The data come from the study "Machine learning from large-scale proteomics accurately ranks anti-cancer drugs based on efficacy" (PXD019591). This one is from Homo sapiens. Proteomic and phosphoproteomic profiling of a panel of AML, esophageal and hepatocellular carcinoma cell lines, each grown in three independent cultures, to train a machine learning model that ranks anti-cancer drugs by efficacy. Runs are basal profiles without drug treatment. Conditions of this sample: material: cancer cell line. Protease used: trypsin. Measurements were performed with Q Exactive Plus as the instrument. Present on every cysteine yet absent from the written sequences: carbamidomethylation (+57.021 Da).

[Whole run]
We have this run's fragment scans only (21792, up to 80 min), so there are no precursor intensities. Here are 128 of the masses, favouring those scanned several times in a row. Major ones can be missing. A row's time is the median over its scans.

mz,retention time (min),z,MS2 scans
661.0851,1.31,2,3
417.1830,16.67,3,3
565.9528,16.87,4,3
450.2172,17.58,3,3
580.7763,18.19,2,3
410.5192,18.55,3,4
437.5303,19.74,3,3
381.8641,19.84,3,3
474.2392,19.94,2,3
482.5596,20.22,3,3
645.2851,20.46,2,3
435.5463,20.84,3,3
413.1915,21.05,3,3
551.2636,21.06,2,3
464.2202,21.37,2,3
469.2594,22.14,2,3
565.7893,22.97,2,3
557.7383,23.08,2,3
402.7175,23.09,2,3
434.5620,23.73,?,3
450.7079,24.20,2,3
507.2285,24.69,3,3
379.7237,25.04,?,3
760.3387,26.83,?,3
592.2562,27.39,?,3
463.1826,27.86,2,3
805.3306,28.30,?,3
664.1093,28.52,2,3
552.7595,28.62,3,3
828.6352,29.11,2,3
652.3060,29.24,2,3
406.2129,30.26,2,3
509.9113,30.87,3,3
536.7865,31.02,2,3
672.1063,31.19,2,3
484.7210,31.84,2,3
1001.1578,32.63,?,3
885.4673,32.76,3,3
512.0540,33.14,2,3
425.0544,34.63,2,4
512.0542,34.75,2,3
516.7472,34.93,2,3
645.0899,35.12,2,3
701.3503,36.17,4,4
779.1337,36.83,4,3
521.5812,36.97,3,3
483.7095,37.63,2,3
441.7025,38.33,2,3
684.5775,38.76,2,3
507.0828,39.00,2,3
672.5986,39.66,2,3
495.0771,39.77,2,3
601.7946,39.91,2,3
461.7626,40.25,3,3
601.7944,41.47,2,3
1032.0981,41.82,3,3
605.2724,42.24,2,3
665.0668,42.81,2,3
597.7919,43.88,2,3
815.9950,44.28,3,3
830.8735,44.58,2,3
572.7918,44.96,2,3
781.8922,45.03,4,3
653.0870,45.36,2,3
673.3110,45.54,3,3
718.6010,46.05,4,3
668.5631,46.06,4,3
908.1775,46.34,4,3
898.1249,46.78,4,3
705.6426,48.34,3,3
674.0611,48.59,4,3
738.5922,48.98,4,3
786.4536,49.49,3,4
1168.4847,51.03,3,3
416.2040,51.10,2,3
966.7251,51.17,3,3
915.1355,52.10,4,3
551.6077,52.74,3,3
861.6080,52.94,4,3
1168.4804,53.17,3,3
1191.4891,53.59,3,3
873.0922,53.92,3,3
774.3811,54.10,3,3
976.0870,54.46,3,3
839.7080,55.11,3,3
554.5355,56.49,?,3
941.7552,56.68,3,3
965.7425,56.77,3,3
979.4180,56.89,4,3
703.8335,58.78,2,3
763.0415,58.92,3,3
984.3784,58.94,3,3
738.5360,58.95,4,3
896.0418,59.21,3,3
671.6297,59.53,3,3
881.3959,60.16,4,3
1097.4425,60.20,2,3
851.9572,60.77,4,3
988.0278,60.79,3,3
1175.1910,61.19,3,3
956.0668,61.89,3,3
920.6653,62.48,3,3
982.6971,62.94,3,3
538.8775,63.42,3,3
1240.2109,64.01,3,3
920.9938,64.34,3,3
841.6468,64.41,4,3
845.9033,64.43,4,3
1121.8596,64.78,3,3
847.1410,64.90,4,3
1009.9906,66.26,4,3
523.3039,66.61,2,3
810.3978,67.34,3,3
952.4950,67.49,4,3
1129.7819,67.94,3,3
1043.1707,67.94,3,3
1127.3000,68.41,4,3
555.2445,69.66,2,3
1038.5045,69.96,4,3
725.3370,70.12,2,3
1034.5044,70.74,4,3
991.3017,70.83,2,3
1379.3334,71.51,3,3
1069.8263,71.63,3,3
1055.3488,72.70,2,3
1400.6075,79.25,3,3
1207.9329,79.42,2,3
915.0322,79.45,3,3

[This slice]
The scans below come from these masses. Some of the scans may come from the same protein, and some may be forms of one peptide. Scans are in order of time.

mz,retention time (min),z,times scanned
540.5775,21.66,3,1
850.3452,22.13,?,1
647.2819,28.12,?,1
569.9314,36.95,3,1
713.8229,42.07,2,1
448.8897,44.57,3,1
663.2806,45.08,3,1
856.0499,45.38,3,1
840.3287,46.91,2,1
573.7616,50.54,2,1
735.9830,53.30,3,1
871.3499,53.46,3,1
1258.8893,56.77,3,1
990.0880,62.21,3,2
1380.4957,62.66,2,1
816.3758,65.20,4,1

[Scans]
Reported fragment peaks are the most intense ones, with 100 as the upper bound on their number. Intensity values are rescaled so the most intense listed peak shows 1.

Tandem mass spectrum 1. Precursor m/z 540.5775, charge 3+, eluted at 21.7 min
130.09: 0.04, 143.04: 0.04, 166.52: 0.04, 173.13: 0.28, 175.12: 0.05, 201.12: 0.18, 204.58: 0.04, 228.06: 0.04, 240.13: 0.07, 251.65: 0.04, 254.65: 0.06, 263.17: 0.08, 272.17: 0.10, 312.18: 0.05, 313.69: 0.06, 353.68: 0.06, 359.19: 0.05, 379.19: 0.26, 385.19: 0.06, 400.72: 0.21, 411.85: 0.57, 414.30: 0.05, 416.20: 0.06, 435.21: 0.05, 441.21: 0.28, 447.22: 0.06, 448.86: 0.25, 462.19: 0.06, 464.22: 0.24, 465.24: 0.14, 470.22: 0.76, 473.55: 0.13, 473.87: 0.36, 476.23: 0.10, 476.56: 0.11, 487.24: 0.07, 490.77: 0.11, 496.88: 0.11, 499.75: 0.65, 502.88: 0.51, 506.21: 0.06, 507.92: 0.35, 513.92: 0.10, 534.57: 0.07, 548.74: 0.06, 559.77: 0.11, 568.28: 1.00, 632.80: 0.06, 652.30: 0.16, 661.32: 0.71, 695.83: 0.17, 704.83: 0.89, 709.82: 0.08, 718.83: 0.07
Explained peaks:
- y1 +R, 175.12
- y2 +P, 272.17
- y4(2+) +PR, 263.17
- y5(2+) +T, 313.69
- y7(2+) +SS, 400.72
- y8(2+) +E, 465.24
- y9(2+) +S(+79.97), 548.74
- y12(3+) +GEH, 473.87
- y13(3+) +S, 502.88
- b2 +LS, 201.12
- y4-NH3(2+), 254.65
- y9-H3PO4(2+), 499.75
- y10-H3PO4(2+), 568.28
- y11-H3PO4(2+), 632.80
- y12-H3PO4(2+), 661.32
- y13-H3PO4(2+), 704.83
- b3-H2O, 240.13
- a2, 173.13
- precursor-H3PO4(3+), 507.92
- precursor-H2O(3+), 534.57
Best candidate: LSGEHS(+79.97)ESSTPRPR (0.98)

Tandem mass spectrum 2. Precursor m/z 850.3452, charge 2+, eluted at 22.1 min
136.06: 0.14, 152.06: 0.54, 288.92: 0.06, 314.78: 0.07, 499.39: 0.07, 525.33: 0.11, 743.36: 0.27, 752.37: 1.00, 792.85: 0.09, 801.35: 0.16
Explained peaks:
- y4, 525.33
- precursor-H3PO4(2+), 801.35
Best candidate: LS(+79.97)GEHSESST(+79.97)PRPR (0.10); LSGEHSESS(+79.97)T(+79.97)PRPR (0.10); LSGEHS(+79.97)ESST(+79.97)PRPR (0.10); LSGEHSES(+79.97)ST(+79.97)PRPR (0.10)

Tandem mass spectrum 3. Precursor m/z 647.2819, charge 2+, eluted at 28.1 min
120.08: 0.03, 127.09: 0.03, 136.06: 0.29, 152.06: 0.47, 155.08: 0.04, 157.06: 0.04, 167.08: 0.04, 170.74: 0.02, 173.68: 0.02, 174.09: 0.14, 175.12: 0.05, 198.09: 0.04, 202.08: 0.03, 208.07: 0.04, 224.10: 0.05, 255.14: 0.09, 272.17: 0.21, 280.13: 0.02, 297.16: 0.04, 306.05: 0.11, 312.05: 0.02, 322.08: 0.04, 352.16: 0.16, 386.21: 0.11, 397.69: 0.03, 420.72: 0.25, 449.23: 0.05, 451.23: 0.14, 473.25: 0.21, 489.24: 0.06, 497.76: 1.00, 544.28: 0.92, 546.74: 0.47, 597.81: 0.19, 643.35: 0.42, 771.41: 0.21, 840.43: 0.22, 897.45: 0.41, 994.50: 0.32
Explained peaks:
- y1 +R, 175.12
- y2 +P, 272.17
- y3 +N, 386.21
- y4 +S, 473.25
- y5 +A, 544.28
- y6 +V, 643.35
- y7 +Q, 771.41
- y10(2+) +PGS(+79.97), 546.74
- b2 +NS, 202.08
- y2-NH3, 255.14
- y8-H3PO4, 840.43
- y8-H3PO4(2+), 420.72
- y9-H3PO4, 897.45
- y9-H3PO4(2+), 449.23
- y10-H3PO4, 994.50
- y10-H3PO4(2+), 497.76
- a2, 174.09
- internal PG-CO, 127.09
- internal PG, 155.08
- internal PGS(+79.97), 322.08
Best candidate: NSPGS(+79.97)QVASNPR (0.99)

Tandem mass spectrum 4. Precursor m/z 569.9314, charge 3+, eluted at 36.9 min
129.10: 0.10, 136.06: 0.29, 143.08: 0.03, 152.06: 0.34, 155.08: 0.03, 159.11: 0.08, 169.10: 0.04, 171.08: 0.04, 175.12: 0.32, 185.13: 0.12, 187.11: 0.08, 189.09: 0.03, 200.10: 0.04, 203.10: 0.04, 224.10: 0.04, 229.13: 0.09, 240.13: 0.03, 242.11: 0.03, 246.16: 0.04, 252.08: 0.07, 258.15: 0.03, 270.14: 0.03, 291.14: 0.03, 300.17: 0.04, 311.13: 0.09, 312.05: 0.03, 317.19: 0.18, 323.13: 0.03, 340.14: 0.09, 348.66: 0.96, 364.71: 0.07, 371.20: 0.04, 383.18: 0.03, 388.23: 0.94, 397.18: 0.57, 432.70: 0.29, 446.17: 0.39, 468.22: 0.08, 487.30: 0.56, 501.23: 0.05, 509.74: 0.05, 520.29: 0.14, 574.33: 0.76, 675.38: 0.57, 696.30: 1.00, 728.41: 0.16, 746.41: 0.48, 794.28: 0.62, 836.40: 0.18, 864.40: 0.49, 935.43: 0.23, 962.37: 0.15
Explained peaks:
- y1 +R, 175.12
- y2 +A, 246.16
- y3 +A, 317.19
- y4 +A, 388.23
- y5 +V, 487.30
- y6 +S, 574.33
- y7 +T, 675.38
- y8 +A, 746.41
- b6, 794.28
- b7(2+) +P, 446.17
- b8 +A, 962.37
- b13(2+), 696.30
- y2-NH3, 229.13
- y3-NH3, 300.17
- y4-NH3, 371.20
- y8-H2O, 728.41
- y8-H2O(2+), 364.71
- b3-H3PO4, 311.13
- b5-H3PO4(2+), 291.14
- b6-H3PO4(2+), 348.66
- b7-H3PO4(2+), 397.18
- b8-H3PO4, 864.40
- b8-H3PO4(2+), 432.70
- b9-H3PO4, 935.43
- b9-H3PO4(2+), 468.22
- internal AA, 143.08
- internal SV-CO, 159.11
- internal PA, 169.10
- internal TS-H2O, 171.08
- internal SV, 187.11
- internal TS, 189.09
- internal PAA, 240.13
- internal SVA, 258.15
Best candidate: (+42.01)-AS(+79.97)QNRDPAATSVAAAR (0.99)

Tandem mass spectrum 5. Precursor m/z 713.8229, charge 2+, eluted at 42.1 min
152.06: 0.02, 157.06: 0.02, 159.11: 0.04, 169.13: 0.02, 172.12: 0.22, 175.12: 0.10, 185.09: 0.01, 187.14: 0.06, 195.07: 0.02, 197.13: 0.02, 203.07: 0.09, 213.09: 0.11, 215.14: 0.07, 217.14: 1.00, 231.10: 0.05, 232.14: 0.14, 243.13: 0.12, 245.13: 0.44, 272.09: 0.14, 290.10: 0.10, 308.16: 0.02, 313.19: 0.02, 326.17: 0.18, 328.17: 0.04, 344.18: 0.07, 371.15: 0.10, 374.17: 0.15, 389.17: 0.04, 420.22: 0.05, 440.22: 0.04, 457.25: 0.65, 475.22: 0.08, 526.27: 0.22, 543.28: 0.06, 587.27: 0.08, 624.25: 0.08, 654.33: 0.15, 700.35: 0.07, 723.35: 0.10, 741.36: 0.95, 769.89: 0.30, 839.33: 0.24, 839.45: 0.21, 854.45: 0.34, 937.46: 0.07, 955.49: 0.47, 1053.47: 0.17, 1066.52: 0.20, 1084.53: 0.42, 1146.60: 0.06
Explained peaks:
- y1 +R, 175.12
- y2 +G, 232.14
- y4 +PQ, 457.25
- y5 +S(+79.97), 624.25
- y7 +SQ, 839.33
- y9 +TL, 1053.47
- b2 +ML, 245.13
- b3 +E, 374.17
- b4 +T, 475.22
- y4-NH3, 440.22
- y5-H3PO4, 526.27
- y6-H3PO4, 654.33
- y7-H3PO4, 741.36
- y8-H3PO4, 854.45
- y9-H3PO4, 955.49
- y10-H3PO4, 1084.53
- a2, 217.14
- internal TL-CO, 187.14
- internal TL-H2O, 197.13
- internal ET-H2O, 213.09
- internal TL, 215.14
- internal ET, 231.10
- internal LE, 243.13
- internal LET-H2O, 326.17
- internal LET, 344.18
Best candidate: MLETLSQS(+79.97)PQGR (0.99)

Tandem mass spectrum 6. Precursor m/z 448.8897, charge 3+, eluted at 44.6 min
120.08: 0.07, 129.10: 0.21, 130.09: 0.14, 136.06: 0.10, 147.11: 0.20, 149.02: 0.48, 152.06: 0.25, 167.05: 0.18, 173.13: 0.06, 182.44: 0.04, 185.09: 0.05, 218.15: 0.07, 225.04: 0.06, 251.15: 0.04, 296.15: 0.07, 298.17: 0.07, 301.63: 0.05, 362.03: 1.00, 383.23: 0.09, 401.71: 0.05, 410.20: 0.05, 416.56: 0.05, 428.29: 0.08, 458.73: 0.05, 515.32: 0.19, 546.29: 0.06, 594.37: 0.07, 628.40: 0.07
Explained peaks:
- y1 +K, 147.11
- y2 +A, 218.15
- y4 +PL, 428.29
- y5 +S, 515.32
- y6 +I, 628.40
- y7(2+) +H, 383.23
- y1-H2O, 129.10
- y1-NH3, 130.09
- b8-H3PO4(2+), 410.20
- b9-H3PO4(2+), 458.73
- internal ISP, 298.17
Best candidate: S(+79.97)PSDLHISPLAK (0.55); SPS(+79.97)DLHISPLAK (0.40)

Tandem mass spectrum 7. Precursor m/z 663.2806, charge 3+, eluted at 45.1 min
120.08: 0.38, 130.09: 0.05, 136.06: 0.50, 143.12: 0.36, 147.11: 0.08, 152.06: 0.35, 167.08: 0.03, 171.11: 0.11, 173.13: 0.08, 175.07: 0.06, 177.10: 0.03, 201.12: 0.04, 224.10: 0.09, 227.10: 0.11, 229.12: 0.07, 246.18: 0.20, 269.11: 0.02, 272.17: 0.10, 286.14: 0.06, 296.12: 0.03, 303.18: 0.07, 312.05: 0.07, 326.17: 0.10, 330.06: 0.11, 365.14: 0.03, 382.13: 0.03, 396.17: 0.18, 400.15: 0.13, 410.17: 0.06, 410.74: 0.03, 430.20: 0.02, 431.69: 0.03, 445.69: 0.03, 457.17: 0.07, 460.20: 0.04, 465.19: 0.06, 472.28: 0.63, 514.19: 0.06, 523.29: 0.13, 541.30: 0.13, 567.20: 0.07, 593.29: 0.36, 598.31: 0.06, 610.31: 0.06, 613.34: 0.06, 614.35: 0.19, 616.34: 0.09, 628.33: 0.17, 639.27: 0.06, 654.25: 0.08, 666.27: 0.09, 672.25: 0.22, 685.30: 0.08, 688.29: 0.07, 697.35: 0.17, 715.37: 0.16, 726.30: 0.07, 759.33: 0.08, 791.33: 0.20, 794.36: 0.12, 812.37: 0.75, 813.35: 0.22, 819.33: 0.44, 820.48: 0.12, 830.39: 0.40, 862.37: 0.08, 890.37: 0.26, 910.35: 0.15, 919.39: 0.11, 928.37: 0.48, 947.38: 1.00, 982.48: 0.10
Explained peaks:
- y1 +K, 147.11
- y2 +V, 246.18
- y4 +PE, 472.28
- y5 +S(+79.97), 639.27
- y6 +S, 726.30
- y7 +S, 813.35
- y8 +D, 928.37
- b3 +MMH, 400.15
- b4 +G, 457.17
- b5 +G, 514.19
- b7 +TG, 672.25
- b8 +F, 819.33
- b8(2+), 410.17
- b9 +A, 890.37
- b9(2+), 445.69
- b10 +G, 947.38
- y1-NH3, 130.09
- y5-H3PO4, 541.30
- y6-H3PO4, 628.33
- y7-H3PO4, 715.37
- y8-H3PO4, 830.39
- y8-H2O, 910.35
- b3-H2O, 382.13
- b7-H2O, 654.25
- b10-H2O(2+), 465.19
- b14-H2O(2+), 666.27
- a8, 791.33
- a9, 862.37
- a10, 919.39
- internal GI-CO, 143.12
- internal GI, 171.11
- internal SS, 175.07
- internal ID-CO, 201.12
- internal PE, 227.10
- internal ID, 229.12
- internal MH, 269.11
- internal GID, 286.14
- internal PEV, 326.17
- imm F, 120.08
Best candidate: MMHGGTGFAGIDSSS(+79.97)PEVK (0.98)

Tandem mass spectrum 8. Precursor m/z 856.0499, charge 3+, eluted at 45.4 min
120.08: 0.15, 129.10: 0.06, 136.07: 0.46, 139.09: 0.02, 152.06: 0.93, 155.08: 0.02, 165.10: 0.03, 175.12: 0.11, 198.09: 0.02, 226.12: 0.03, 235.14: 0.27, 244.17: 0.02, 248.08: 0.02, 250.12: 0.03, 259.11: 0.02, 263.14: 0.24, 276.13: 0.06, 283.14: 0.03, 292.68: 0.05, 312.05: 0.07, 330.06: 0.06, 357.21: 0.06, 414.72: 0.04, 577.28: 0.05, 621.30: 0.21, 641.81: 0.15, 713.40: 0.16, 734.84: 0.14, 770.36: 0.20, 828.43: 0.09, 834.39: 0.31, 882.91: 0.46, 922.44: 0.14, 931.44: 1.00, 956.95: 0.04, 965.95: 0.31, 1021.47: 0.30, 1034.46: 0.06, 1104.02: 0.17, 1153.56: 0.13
Explained peaks:
- y1 +R, 175.12
- y5(2+), 292.68
- y6 +E, 713.40
- y6(2+), 357.21
- y7 +D, 828.43
- y7(2+), 414.72
- y13(2+), 641.81
- y15(2+) +GE, 734.84
- y16(2+) +A, 770.36
- y18(2+) +GA, 834.39
- y19(2+) +P, 882.91
- y20(2+) +P, 931.44
- b2 +VY, 263.14
- y20-H2O(2+), 922.44
- y21-H3PO4(2+), 965.95
- a2, 235.14
- internal PG, 155.08
- internal PGA, 226.12
- internal FQ, 276.13
- internal PGGA, 283.14
- imm F, 120.08
Best candidate: VYFQS(+79.97)PPGAAGEGPGGADDEGPVRR (0.99)

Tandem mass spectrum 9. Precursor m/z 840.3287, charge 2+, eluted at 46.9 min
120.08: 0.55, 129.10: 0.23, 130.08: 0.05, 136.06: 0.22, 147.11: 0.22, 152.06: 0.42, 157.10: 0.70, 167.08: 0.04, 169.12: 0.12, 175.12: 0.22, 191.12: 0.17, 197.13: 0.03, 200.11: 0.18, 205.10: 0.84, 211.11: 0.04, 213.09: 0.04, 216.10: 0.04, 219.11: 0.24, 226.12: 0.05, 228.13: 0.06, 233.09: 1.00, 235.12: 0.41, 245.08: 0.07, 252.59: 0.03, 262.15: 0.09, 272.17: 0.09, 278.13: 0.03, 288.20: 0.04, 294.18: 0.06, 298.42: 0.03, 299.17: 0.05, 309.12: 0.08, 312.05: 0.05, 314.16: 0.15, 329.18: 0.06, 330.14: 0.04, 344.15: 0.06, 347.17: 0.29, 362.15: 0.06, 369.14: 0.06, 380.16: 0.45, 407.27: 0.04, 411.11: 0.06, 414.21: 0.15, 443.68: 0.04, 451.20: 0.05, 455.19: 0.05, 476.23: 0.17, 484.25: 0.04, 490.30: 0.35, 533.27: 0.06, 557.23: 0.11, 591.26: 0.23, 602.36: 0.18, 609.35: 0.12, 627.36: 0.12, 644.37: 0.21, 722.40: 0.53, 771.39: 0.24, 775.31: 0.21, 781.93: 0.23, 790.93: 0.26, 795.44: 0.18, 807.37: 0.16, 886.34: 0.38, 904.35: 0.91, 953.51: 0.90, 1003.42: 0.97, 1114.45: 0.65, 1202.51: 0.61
Explained peaks:
- y1 +K, 147.11
- y4 +EEA, 476.23
- y5 +D, 591.26
- b2 +TM, 233.09
- b3 +F, 380.16
- b4 +A, 451.20
- b7 +QVE, 807.37
- y1-H2O, 129.10
- y1-NH3, 130.08
- y3-H2O, 329.18
- y7-H3PO4, 775.31
- y8-H3PO4, 904.35
- y9-H3PO4, 1003.42
- y11-H3PO4, 1202.51
- b3-H2O, 362.15
- a2, 205.10
- internal FA-CO, 191.12
- internal FA, 219.11
- internal QV, 228.13
- internal DE, 245.08
- internal AQV, 299.17
- imm F, 120.08
Best candidate: TMFAQVES(+79.97)DDEEAK (0.99)

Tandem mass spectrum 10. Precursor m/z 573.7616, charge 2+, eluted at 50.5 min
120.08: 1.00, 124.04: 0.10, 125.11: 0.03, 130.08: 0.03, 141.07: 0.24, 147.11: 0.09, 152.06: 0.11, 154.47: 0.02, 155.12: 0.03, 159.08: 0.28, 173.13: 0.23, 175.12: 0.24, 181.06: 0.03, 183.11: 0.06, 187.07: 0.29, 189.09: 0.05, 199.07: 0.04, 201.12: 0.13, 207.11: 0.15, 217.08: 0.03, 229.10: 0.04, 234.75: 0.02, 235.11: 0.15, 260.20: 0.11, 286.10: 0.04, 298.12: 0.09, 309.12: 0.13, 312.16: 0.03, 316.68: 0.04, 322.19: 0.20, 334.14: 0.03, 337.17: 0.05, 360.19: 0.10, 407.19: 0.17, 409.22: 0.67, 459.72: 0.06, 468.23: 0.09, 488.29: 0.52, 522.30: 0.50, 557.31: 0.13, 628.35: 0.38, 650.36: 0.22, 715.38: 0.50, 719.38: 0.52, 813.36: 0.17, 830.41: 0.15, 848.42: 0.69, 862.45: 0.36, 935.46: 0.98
Explained peaks:
- y1 +R, 175.12
- y2 +F, 322.19
- y3 +S, 409.22
- y4 +L, 522.30
- y5 +Q, 650.36
- b2 +LS, 201.12
- y5-H2O(2+), 316.68
- y6-H3PO4, 719.38
- y6-H3PO4(2+), 360.19
- y7-H3PO4, 848.42
- y8-H3PO4, 935.46
- y8-H3PO4(2+), 468.23
- b2-H2O, 183.11
- b3-H2O, 312.16
- a2, 173.13
- internal SE-CO, 189.09
- internal SE-H2O, 199.07
- internal SF-CO, 207.11
- internal SE, 217.08
- internal SF, 235.11
- imm F, 120.08
Best candidate: LSES(+79.97)QLSFR (0.99)

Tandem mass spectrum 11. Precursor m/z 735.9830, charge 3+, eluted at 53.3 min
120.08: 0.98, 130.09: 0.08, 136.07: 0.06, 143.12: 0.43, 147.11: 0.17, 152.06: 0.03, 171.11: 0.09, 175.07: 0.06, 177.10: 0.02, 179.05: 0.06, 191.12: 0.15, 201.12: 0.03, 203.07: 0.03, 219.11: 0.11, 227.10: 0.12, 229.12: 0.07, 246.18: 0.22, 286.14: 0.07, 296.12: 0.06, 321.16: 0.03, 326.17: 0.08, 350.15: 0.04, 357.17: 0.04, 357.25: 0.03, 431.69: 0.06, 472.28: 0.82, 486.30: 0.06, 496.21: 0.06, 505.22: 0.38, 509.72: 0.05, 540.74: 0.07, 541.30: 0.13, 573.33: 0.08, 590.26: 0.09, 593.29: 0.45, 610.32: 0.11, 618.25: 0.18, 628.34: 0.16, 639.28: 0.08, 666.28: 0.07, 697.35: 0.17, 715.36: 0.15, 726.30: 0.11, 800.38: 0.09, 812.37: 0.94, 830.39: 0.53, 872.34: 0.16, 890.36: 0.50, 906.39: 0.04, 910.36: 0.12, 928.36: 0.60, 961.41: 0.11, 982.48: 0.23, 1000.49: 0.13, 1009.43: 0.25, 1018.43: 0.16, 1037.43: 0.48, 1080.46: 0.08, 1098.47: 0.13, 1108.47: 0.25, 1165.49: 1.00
Compared with scan 7, the neutral mass is about 218.11 Da heavier. The peaks in common include that scan's y1, y2, y4, y5, y6 and y8. Shifted by that mass: that scan's b3 to 618.25 (b5 here), b7 to 890.36 (b9 here), b8 to 1037.43 (b10 here), b9 to 1108.47 (b11 here), b10 to 1165.49 (b12 here).
Explained peaks:
- y1 +K, 147.11
- y2 +V, 246.18
- y4 +PE, 472.28
- y5 +S(+79.97), 639.28
- y6 +S, 726.30
- y8 +DS, 928.36
- y10 +GI, 1098.47
- b2 +FA, 219.11
- b3 +M, 350.15
- b5 +MH, 618.25
- b9, 890.36
- b10 +F, 1037.43
- b11 +A, 1108.47
- b12 +G, 1165.49
- y1-NH3, 130.09
- y5-H3PO4, 541.30
- y7-H3PO4, 715.36
- y8-H3PO4, 830.39
- y8-H2O, 910.36
- y10-H3PO4, 1000.49
- y10-H2O, 1080.46
- y10-H2O(2+), 540.74
- b9-H2O, 872.34
- a2, 191.12
- a5, 590.26
- a10, 1009.43
- internal GI-CO, 143.12
- internal GI, 171.11
- internal SS, 175.07
- internal ID-CO, 201.12
- internal DS, 203.07
- internal PE, 227.10
- internal ID, 229.12
- internal GID, 286.14
- internal PEV, 326.17
- internal AGID, 357.17
- imm F, 120.08
Best candidate: FAMMHGGTGFAGIDSSS(+79.97)PEVK (0.98)

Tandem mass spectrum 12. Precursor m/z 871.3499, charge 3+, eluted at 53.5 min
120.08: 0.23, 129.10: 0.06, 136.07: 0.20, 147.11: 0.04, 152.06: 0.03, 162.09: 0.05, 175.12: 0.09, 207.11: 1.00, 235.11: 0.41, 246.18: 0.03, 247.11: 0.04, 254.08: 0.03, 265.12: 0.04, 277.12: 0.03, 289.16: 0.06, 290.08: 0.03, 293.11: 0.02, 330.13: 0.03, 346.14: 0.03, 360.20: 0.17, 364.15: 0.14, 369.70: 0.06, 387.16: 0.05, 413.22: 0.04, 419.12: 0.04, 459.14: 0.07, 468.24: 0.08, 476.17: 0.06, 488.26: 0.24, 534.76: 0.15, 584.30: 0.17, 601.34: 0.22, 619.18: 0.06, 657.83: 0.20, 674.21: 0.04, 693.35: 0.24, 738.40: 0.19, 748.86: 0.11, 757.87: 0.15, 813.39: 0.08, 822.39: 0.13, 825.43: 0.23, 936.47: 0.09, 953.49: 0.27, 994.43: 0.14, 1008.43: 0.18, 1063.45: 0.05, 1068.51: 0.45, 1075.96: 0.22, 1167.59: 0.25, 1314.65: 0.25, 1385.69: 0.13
Explained peaks:
- y1 +R, 175.12
- y2 +N, 289.16
- y3 +A, 360.20
- y4 +Q, 488.26
- y5 +L, 601.34
- y6 +H, 738.40
- y6(2+), 369.70
- y7 +S, 825.43
- y7(2+), 413.22
- y8 +Q, 953.49
- y9 +D, 1068.51
- y9(2+), 534.76
- y10 +V, 1167.59
- y10(2+), 584.30
- y11 +F, 1314.65
- y11(2+), 657.83
- y12 +A, 1385.69
- y12(2+), 693.35
- y13(2+) +E, 757.87
- y14(2+) +E, 822.39
- b2 +SF, 235.11
- b3 +E, 364.15
- y8-NH3, 936.47
- y8-H2O(2+), 468.24
- y13-H2O(2+), 748.86
- y14-H2O(2+), 813.39
- y17-H3PO4(2+), 994.43
- y18-H3PO4(2+), 1075.96
- b3-H2O, 346.14
- a2, 207.11
- internal EY-CO, 265.12
- internal FE, 277.12
- internal CE, 290.08
- internal EY, 293.11
- internal EEA, 330.13
- internal CEE, 419.12
- imm F, 120.08
- imm Y, 136.07
Best candidate: SFEYS(+79.97)DCEEAFVDQSHLQANR (0.99)

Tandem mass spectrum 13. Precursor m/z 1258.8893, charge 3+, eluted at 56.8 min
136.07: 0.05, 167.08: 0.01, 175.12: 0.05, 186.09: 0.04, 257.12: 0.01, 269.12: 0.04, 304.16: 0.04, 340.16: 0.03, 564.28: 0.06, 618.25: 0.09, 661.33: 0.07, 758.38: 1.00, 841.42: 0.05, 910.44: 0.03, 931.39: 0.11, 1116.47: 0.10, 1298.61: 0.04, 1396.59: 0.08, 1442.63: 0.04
Explained peaks:
- y1 +R, 175.12
- y2 +E, 304.16
- y4 +PY, 564.28
- y5 +P, 661.33
- y6 +P, 758.38
- y12, 1396.59
- b2 +GQ, 186.09
- b4 +PG, 340.16
- b10, 931.39
- b12 +GQ, 1116.47
- b16, 1442.63
- y7-H3PO4, 841.42
- y12-H3PO4, 1298.61
- internal AGQ, 257.12
- internal PGN, 269.12
- internal PGNAYD, 618.25
- imm Y, 136.07
Best candidate: GQPGNAYDGAGQPSAAYLSMSQGAVANANST(+79.97)PPPYER (0.80); GQPGNAYDGAGQPSAAYLSMSQGAVANANS(+79.97)TPPPYER (0.10)

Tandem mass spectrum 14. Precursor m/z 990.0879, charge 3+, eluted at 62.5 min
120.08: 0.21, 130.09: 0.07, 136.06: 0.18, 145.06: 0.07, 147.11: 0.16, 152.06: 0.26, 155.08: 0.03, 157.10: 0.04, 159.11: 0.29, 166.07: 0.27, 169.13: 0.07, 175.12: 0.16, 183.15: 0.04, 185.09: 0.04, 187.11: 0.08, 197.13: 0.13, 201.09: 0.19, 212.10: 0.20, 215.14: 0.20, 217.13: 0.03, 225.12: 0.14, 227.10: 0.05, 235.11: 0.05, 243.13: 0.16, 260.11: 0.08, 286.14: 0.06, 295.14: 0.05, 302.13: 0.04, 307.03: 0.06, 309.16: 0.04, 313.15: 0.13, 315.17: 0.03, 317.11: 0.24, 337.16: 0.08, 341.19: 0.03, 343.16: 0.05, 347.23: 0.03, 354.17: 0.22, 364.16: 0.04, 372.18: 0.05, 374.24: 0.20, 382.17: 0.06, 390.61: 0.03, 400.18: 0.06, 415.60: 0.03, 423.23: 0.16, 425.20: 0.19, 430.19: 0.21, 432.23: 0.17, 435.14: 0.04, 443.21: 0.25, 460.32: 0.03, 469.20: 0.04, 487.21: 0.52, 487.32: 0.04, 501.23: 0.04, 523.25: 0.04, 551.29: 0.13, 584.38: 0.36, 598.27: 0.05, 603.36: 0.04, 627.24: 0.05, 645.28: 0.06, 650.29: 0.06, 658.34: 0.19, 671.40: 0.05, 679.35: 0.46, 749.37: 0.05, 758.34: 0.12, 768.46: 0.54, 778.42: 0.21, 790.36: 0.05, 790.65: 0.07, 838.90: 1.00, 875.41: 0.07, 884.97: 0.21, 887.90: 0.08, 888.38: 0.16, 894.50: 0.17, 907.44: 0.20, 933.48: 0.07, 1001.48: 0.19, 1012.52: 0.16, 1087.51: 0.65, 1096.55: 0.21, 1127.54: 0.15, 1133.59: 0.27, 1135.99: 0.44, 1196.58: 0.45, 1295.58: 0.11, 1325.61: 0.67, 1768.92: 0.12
Explained peaks:
- y1 +K, 147.11
- y3(2+) +GI, 159.11
- y4 +G, 374.24
- y5 +L, 487.32
- y6 +P, 584.38
- y7 +S, 671.40
- y8 +P, 768.46
- y13, 1295.58
- b2 +MQ, 260.11
- y1-NH3, 130.09
- y10-H3PO4, 894.50
- y12-H3PO4, 1096.55
- imm F, 120.08
Best candidate: MQNNSS(+79.97)PSISPNTSFTSDGS(+79.97)PSPLGGIK via the M+1 peak (0.35); MQNNSSPSIS(+79.97)PNTSFTSDGS(+79.97)PSPLGGIK via the M+1 peak (0.15); MQNNS(+79.97)SPSISPNTSFTSDGS(+79.97)PSPLGGIK via the M+1 peak (0.10); MQNNSS(+79.97)PSISPNTSFTS(+79.97)DGSPSPLGGIK via the M+1 peak (0.05)

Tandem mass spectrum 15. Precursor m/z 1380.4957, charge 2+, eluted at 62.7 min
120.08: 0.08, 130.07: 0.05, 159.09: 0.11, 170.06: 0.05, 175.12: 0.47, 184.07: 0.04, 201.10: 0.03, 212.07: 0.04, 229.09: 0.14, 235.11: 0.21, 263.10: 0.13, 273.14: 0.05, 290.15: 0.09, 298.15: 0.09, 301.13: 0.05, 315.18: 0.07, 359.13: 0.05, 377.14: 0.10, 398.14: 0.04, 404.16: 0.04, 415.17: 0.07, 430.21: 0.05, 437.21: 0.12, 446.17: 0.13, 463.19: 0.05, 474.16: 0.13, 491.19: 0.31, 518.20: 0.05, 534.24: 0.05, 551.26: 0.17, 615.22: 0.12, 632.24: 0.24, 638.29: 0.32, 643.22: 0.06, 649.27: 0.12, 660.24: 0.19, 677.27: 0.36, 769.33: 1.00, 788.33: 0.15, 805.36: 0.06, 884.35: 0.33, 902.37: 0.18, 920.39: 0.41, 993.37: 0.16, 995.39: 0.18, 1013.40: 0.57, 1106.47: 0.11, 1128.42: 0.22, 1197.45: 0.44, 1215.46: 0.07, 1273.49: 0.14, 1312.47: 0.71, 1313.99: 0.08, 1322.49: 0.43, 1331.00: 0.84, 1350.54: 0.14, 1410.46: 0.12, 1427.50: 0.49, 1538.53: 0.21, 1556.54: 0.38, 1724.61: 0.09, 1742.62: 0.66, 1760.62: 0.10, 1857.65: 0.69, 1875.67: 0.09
Explained peaks:
- y1 +R, 175.12
- y2 +D, 290.15
- y3 +F, 437.21
- y4 +N, 551.26
- y5 +S, 638.29
- y6 +M, 769.33
- y7 +D, 884.35
- y8 +E, 1013.40
- y9 +D, 1128.42
- y11 +DS(+79.97), 1410.46
- b2 +DF, 263.10
- b3 +N, 377.14
- b4 +N, 491.19
- b5 +W, 677.27
- b6 +K, 805.36
- b7 +D, 920.39
- b8 +W, 1106.47
- b10 +ED, 1350.54
- y8-H2O, 995.39
- y10-H3PO4, 1197.45
- y11-H3PO4, 1312.47
- y12-H3PO4, 1427.50
- y13-H3PO4, 1556.54
- y14-H3PO4, 1742.62
- y15-H3PO4, 1857.65
- y16-H3PO4(2+), 993.37
- b3-H2O, 359.13
- b4-NH3, 474.16
- b5-NH3, 660.24
- b6-NH3, 788.33
- b7-H2O, 902.37
- a2, 235.11
- a4, 463.19
- a5, 649.27
- internal NN-CO, 201.10
- internal NN, 229.09
- internal NW, 301.13
- internal WK, 315.18
- internal NNW, 415.17
- internal WKD, 430.21
- imm F, 120.08
- imm W, 159.09
Best candidate: DFNNWKDWEDDS(+79.97)DEDMSNFDR (0.99)

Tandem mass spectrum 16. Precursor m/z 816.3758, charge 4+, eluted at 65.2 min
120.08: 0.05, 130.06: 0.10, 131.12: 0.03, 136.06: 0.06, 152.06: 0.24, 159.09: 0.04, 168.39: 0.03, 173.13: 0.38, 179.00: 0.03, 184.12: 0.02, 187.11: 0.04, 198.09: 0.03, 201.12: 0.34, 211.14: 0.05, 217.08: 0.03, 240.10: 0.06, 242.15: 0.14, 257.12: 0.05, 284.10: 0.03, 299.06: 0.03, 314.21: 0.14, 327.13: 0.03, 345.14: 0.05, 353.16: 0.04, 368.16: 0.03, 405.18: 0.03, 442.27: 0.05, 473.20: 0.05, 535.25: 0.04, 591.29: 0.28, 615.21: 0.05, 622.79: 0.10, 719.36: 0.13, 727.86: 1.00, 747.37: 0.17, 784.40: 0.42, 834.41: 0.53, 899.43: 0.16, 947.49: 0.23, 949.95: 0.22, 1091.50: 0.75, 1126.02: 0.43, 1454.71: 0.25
Explained peaks:
- y6, 591.29
- y8 +GV, 747.37
- y9 +S, 834.41
- y10 +L, 947.49
- y12(2+) +CH, 622.79
- y14 +PL, 1454.71
- y14(2+), 727.86
- y15(2+) +L, 784.40
- y17(2+) +DD, 899.43
- y18(2+) +T, 949.95
- b2 +SL, 201.12
- b3 +L, 314.21
- b4 +Q, 442.27
- y14-NH3(2+), 719.36
- y21-H3PO4(2+), 1126.02
- a2, 173.13
- internal LP, 211.14
- internal SE, 217.08
- internal LQ, 242.15
- internal QQ, 257.12
- internal QSE-H2O, 327.13
- internal QSE, 345.14
- internal QSEQ, 473.20
- imm W, 159.09
Best candidate: SLLQSEQQPS(+79.97)WTDDLPLCHLSGVGSASNR (0.75); SLLQS(+79.97)EQQPSWTDDLPLCHLSGVGSASNR (0.10)

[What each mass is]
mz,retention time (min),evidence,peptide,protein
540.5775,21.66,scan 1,LSGEHS(+79.97)ESSTPRPR,POGZ
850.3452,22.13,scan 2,LS(+79.97)GEHSESST(+79.97)PRPR (only a guess),"POGZ, if the peptide is right"
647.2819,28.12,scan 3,NSPGS(+79.97)QVASNPR,XRN2
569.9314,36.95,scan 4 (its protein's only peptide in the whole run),(+42.01)-AS(+79.97)QNRDPAATSVAAAR,UBE2C (rests on one peptide)
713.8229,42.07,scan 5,MLETLSQS(+79.97)PQGR,PCBP1
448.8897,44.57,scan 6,S(+79.97)PSDLHISPLAK (site uncertain),WIZ
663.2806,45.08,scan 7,MMHGGTGFAGIDSSS(+79.97)PEVK,PCBP1
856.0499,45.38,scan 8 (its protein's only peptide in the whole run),VYFQS(+79.97)PPGAAGEGPGGADDEGPVRR,PPP1R14B (rests on one peptide)
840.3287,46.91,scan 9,TMFAQVES(+79.97)DDEEAK,WDR70
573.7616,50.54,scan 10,LSES(+79.97)QLSFR,RBM14
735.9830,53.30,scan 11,FAMMHGGTGFAGIDSSS(+79.97)PEVK,PCBP1
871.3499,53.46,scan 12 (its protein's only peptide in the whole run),SFEYS(+79.97)DCEEAFVDQSHLQANR,ZNF121 (rests on one peptide)
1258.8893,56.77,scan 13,GQPGNAYDGAGQPSAAYLSMSQGAVANANST(+79.97)PPPYER (site uncertain),RBM14
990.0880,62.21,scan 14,MQNNSS(+79.97)PSISPNTSFTSDGS(+79.97)PSPLGGIK via the M+1 peak (only a guess),"XRN2, if the peptide is right"
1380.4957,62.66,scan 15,DFNNWKDWEDDS(+79.97)DEDMSNFDR,PTGES3
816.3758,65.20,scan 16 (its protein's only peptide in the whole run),SLLQSEQQPS(+79.97)WTDDLPLCHLSGVGSASNR (site uncertain),TAB1 (rests on one peptide)

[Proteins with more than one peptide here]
- Scans 5, 7 and 11: 3 peptides of Poly(rC)-binding protein 1 (PCBP1, Q15365). These scans cover residues 166-177 and 248-268 of its 356 residues.
- Scans 10 and 13: 2 peptides of RNA-binding protein 14 (RBM14, Q96PK6). These scans cover residues 542-578 and 617-625 of its 669 residues.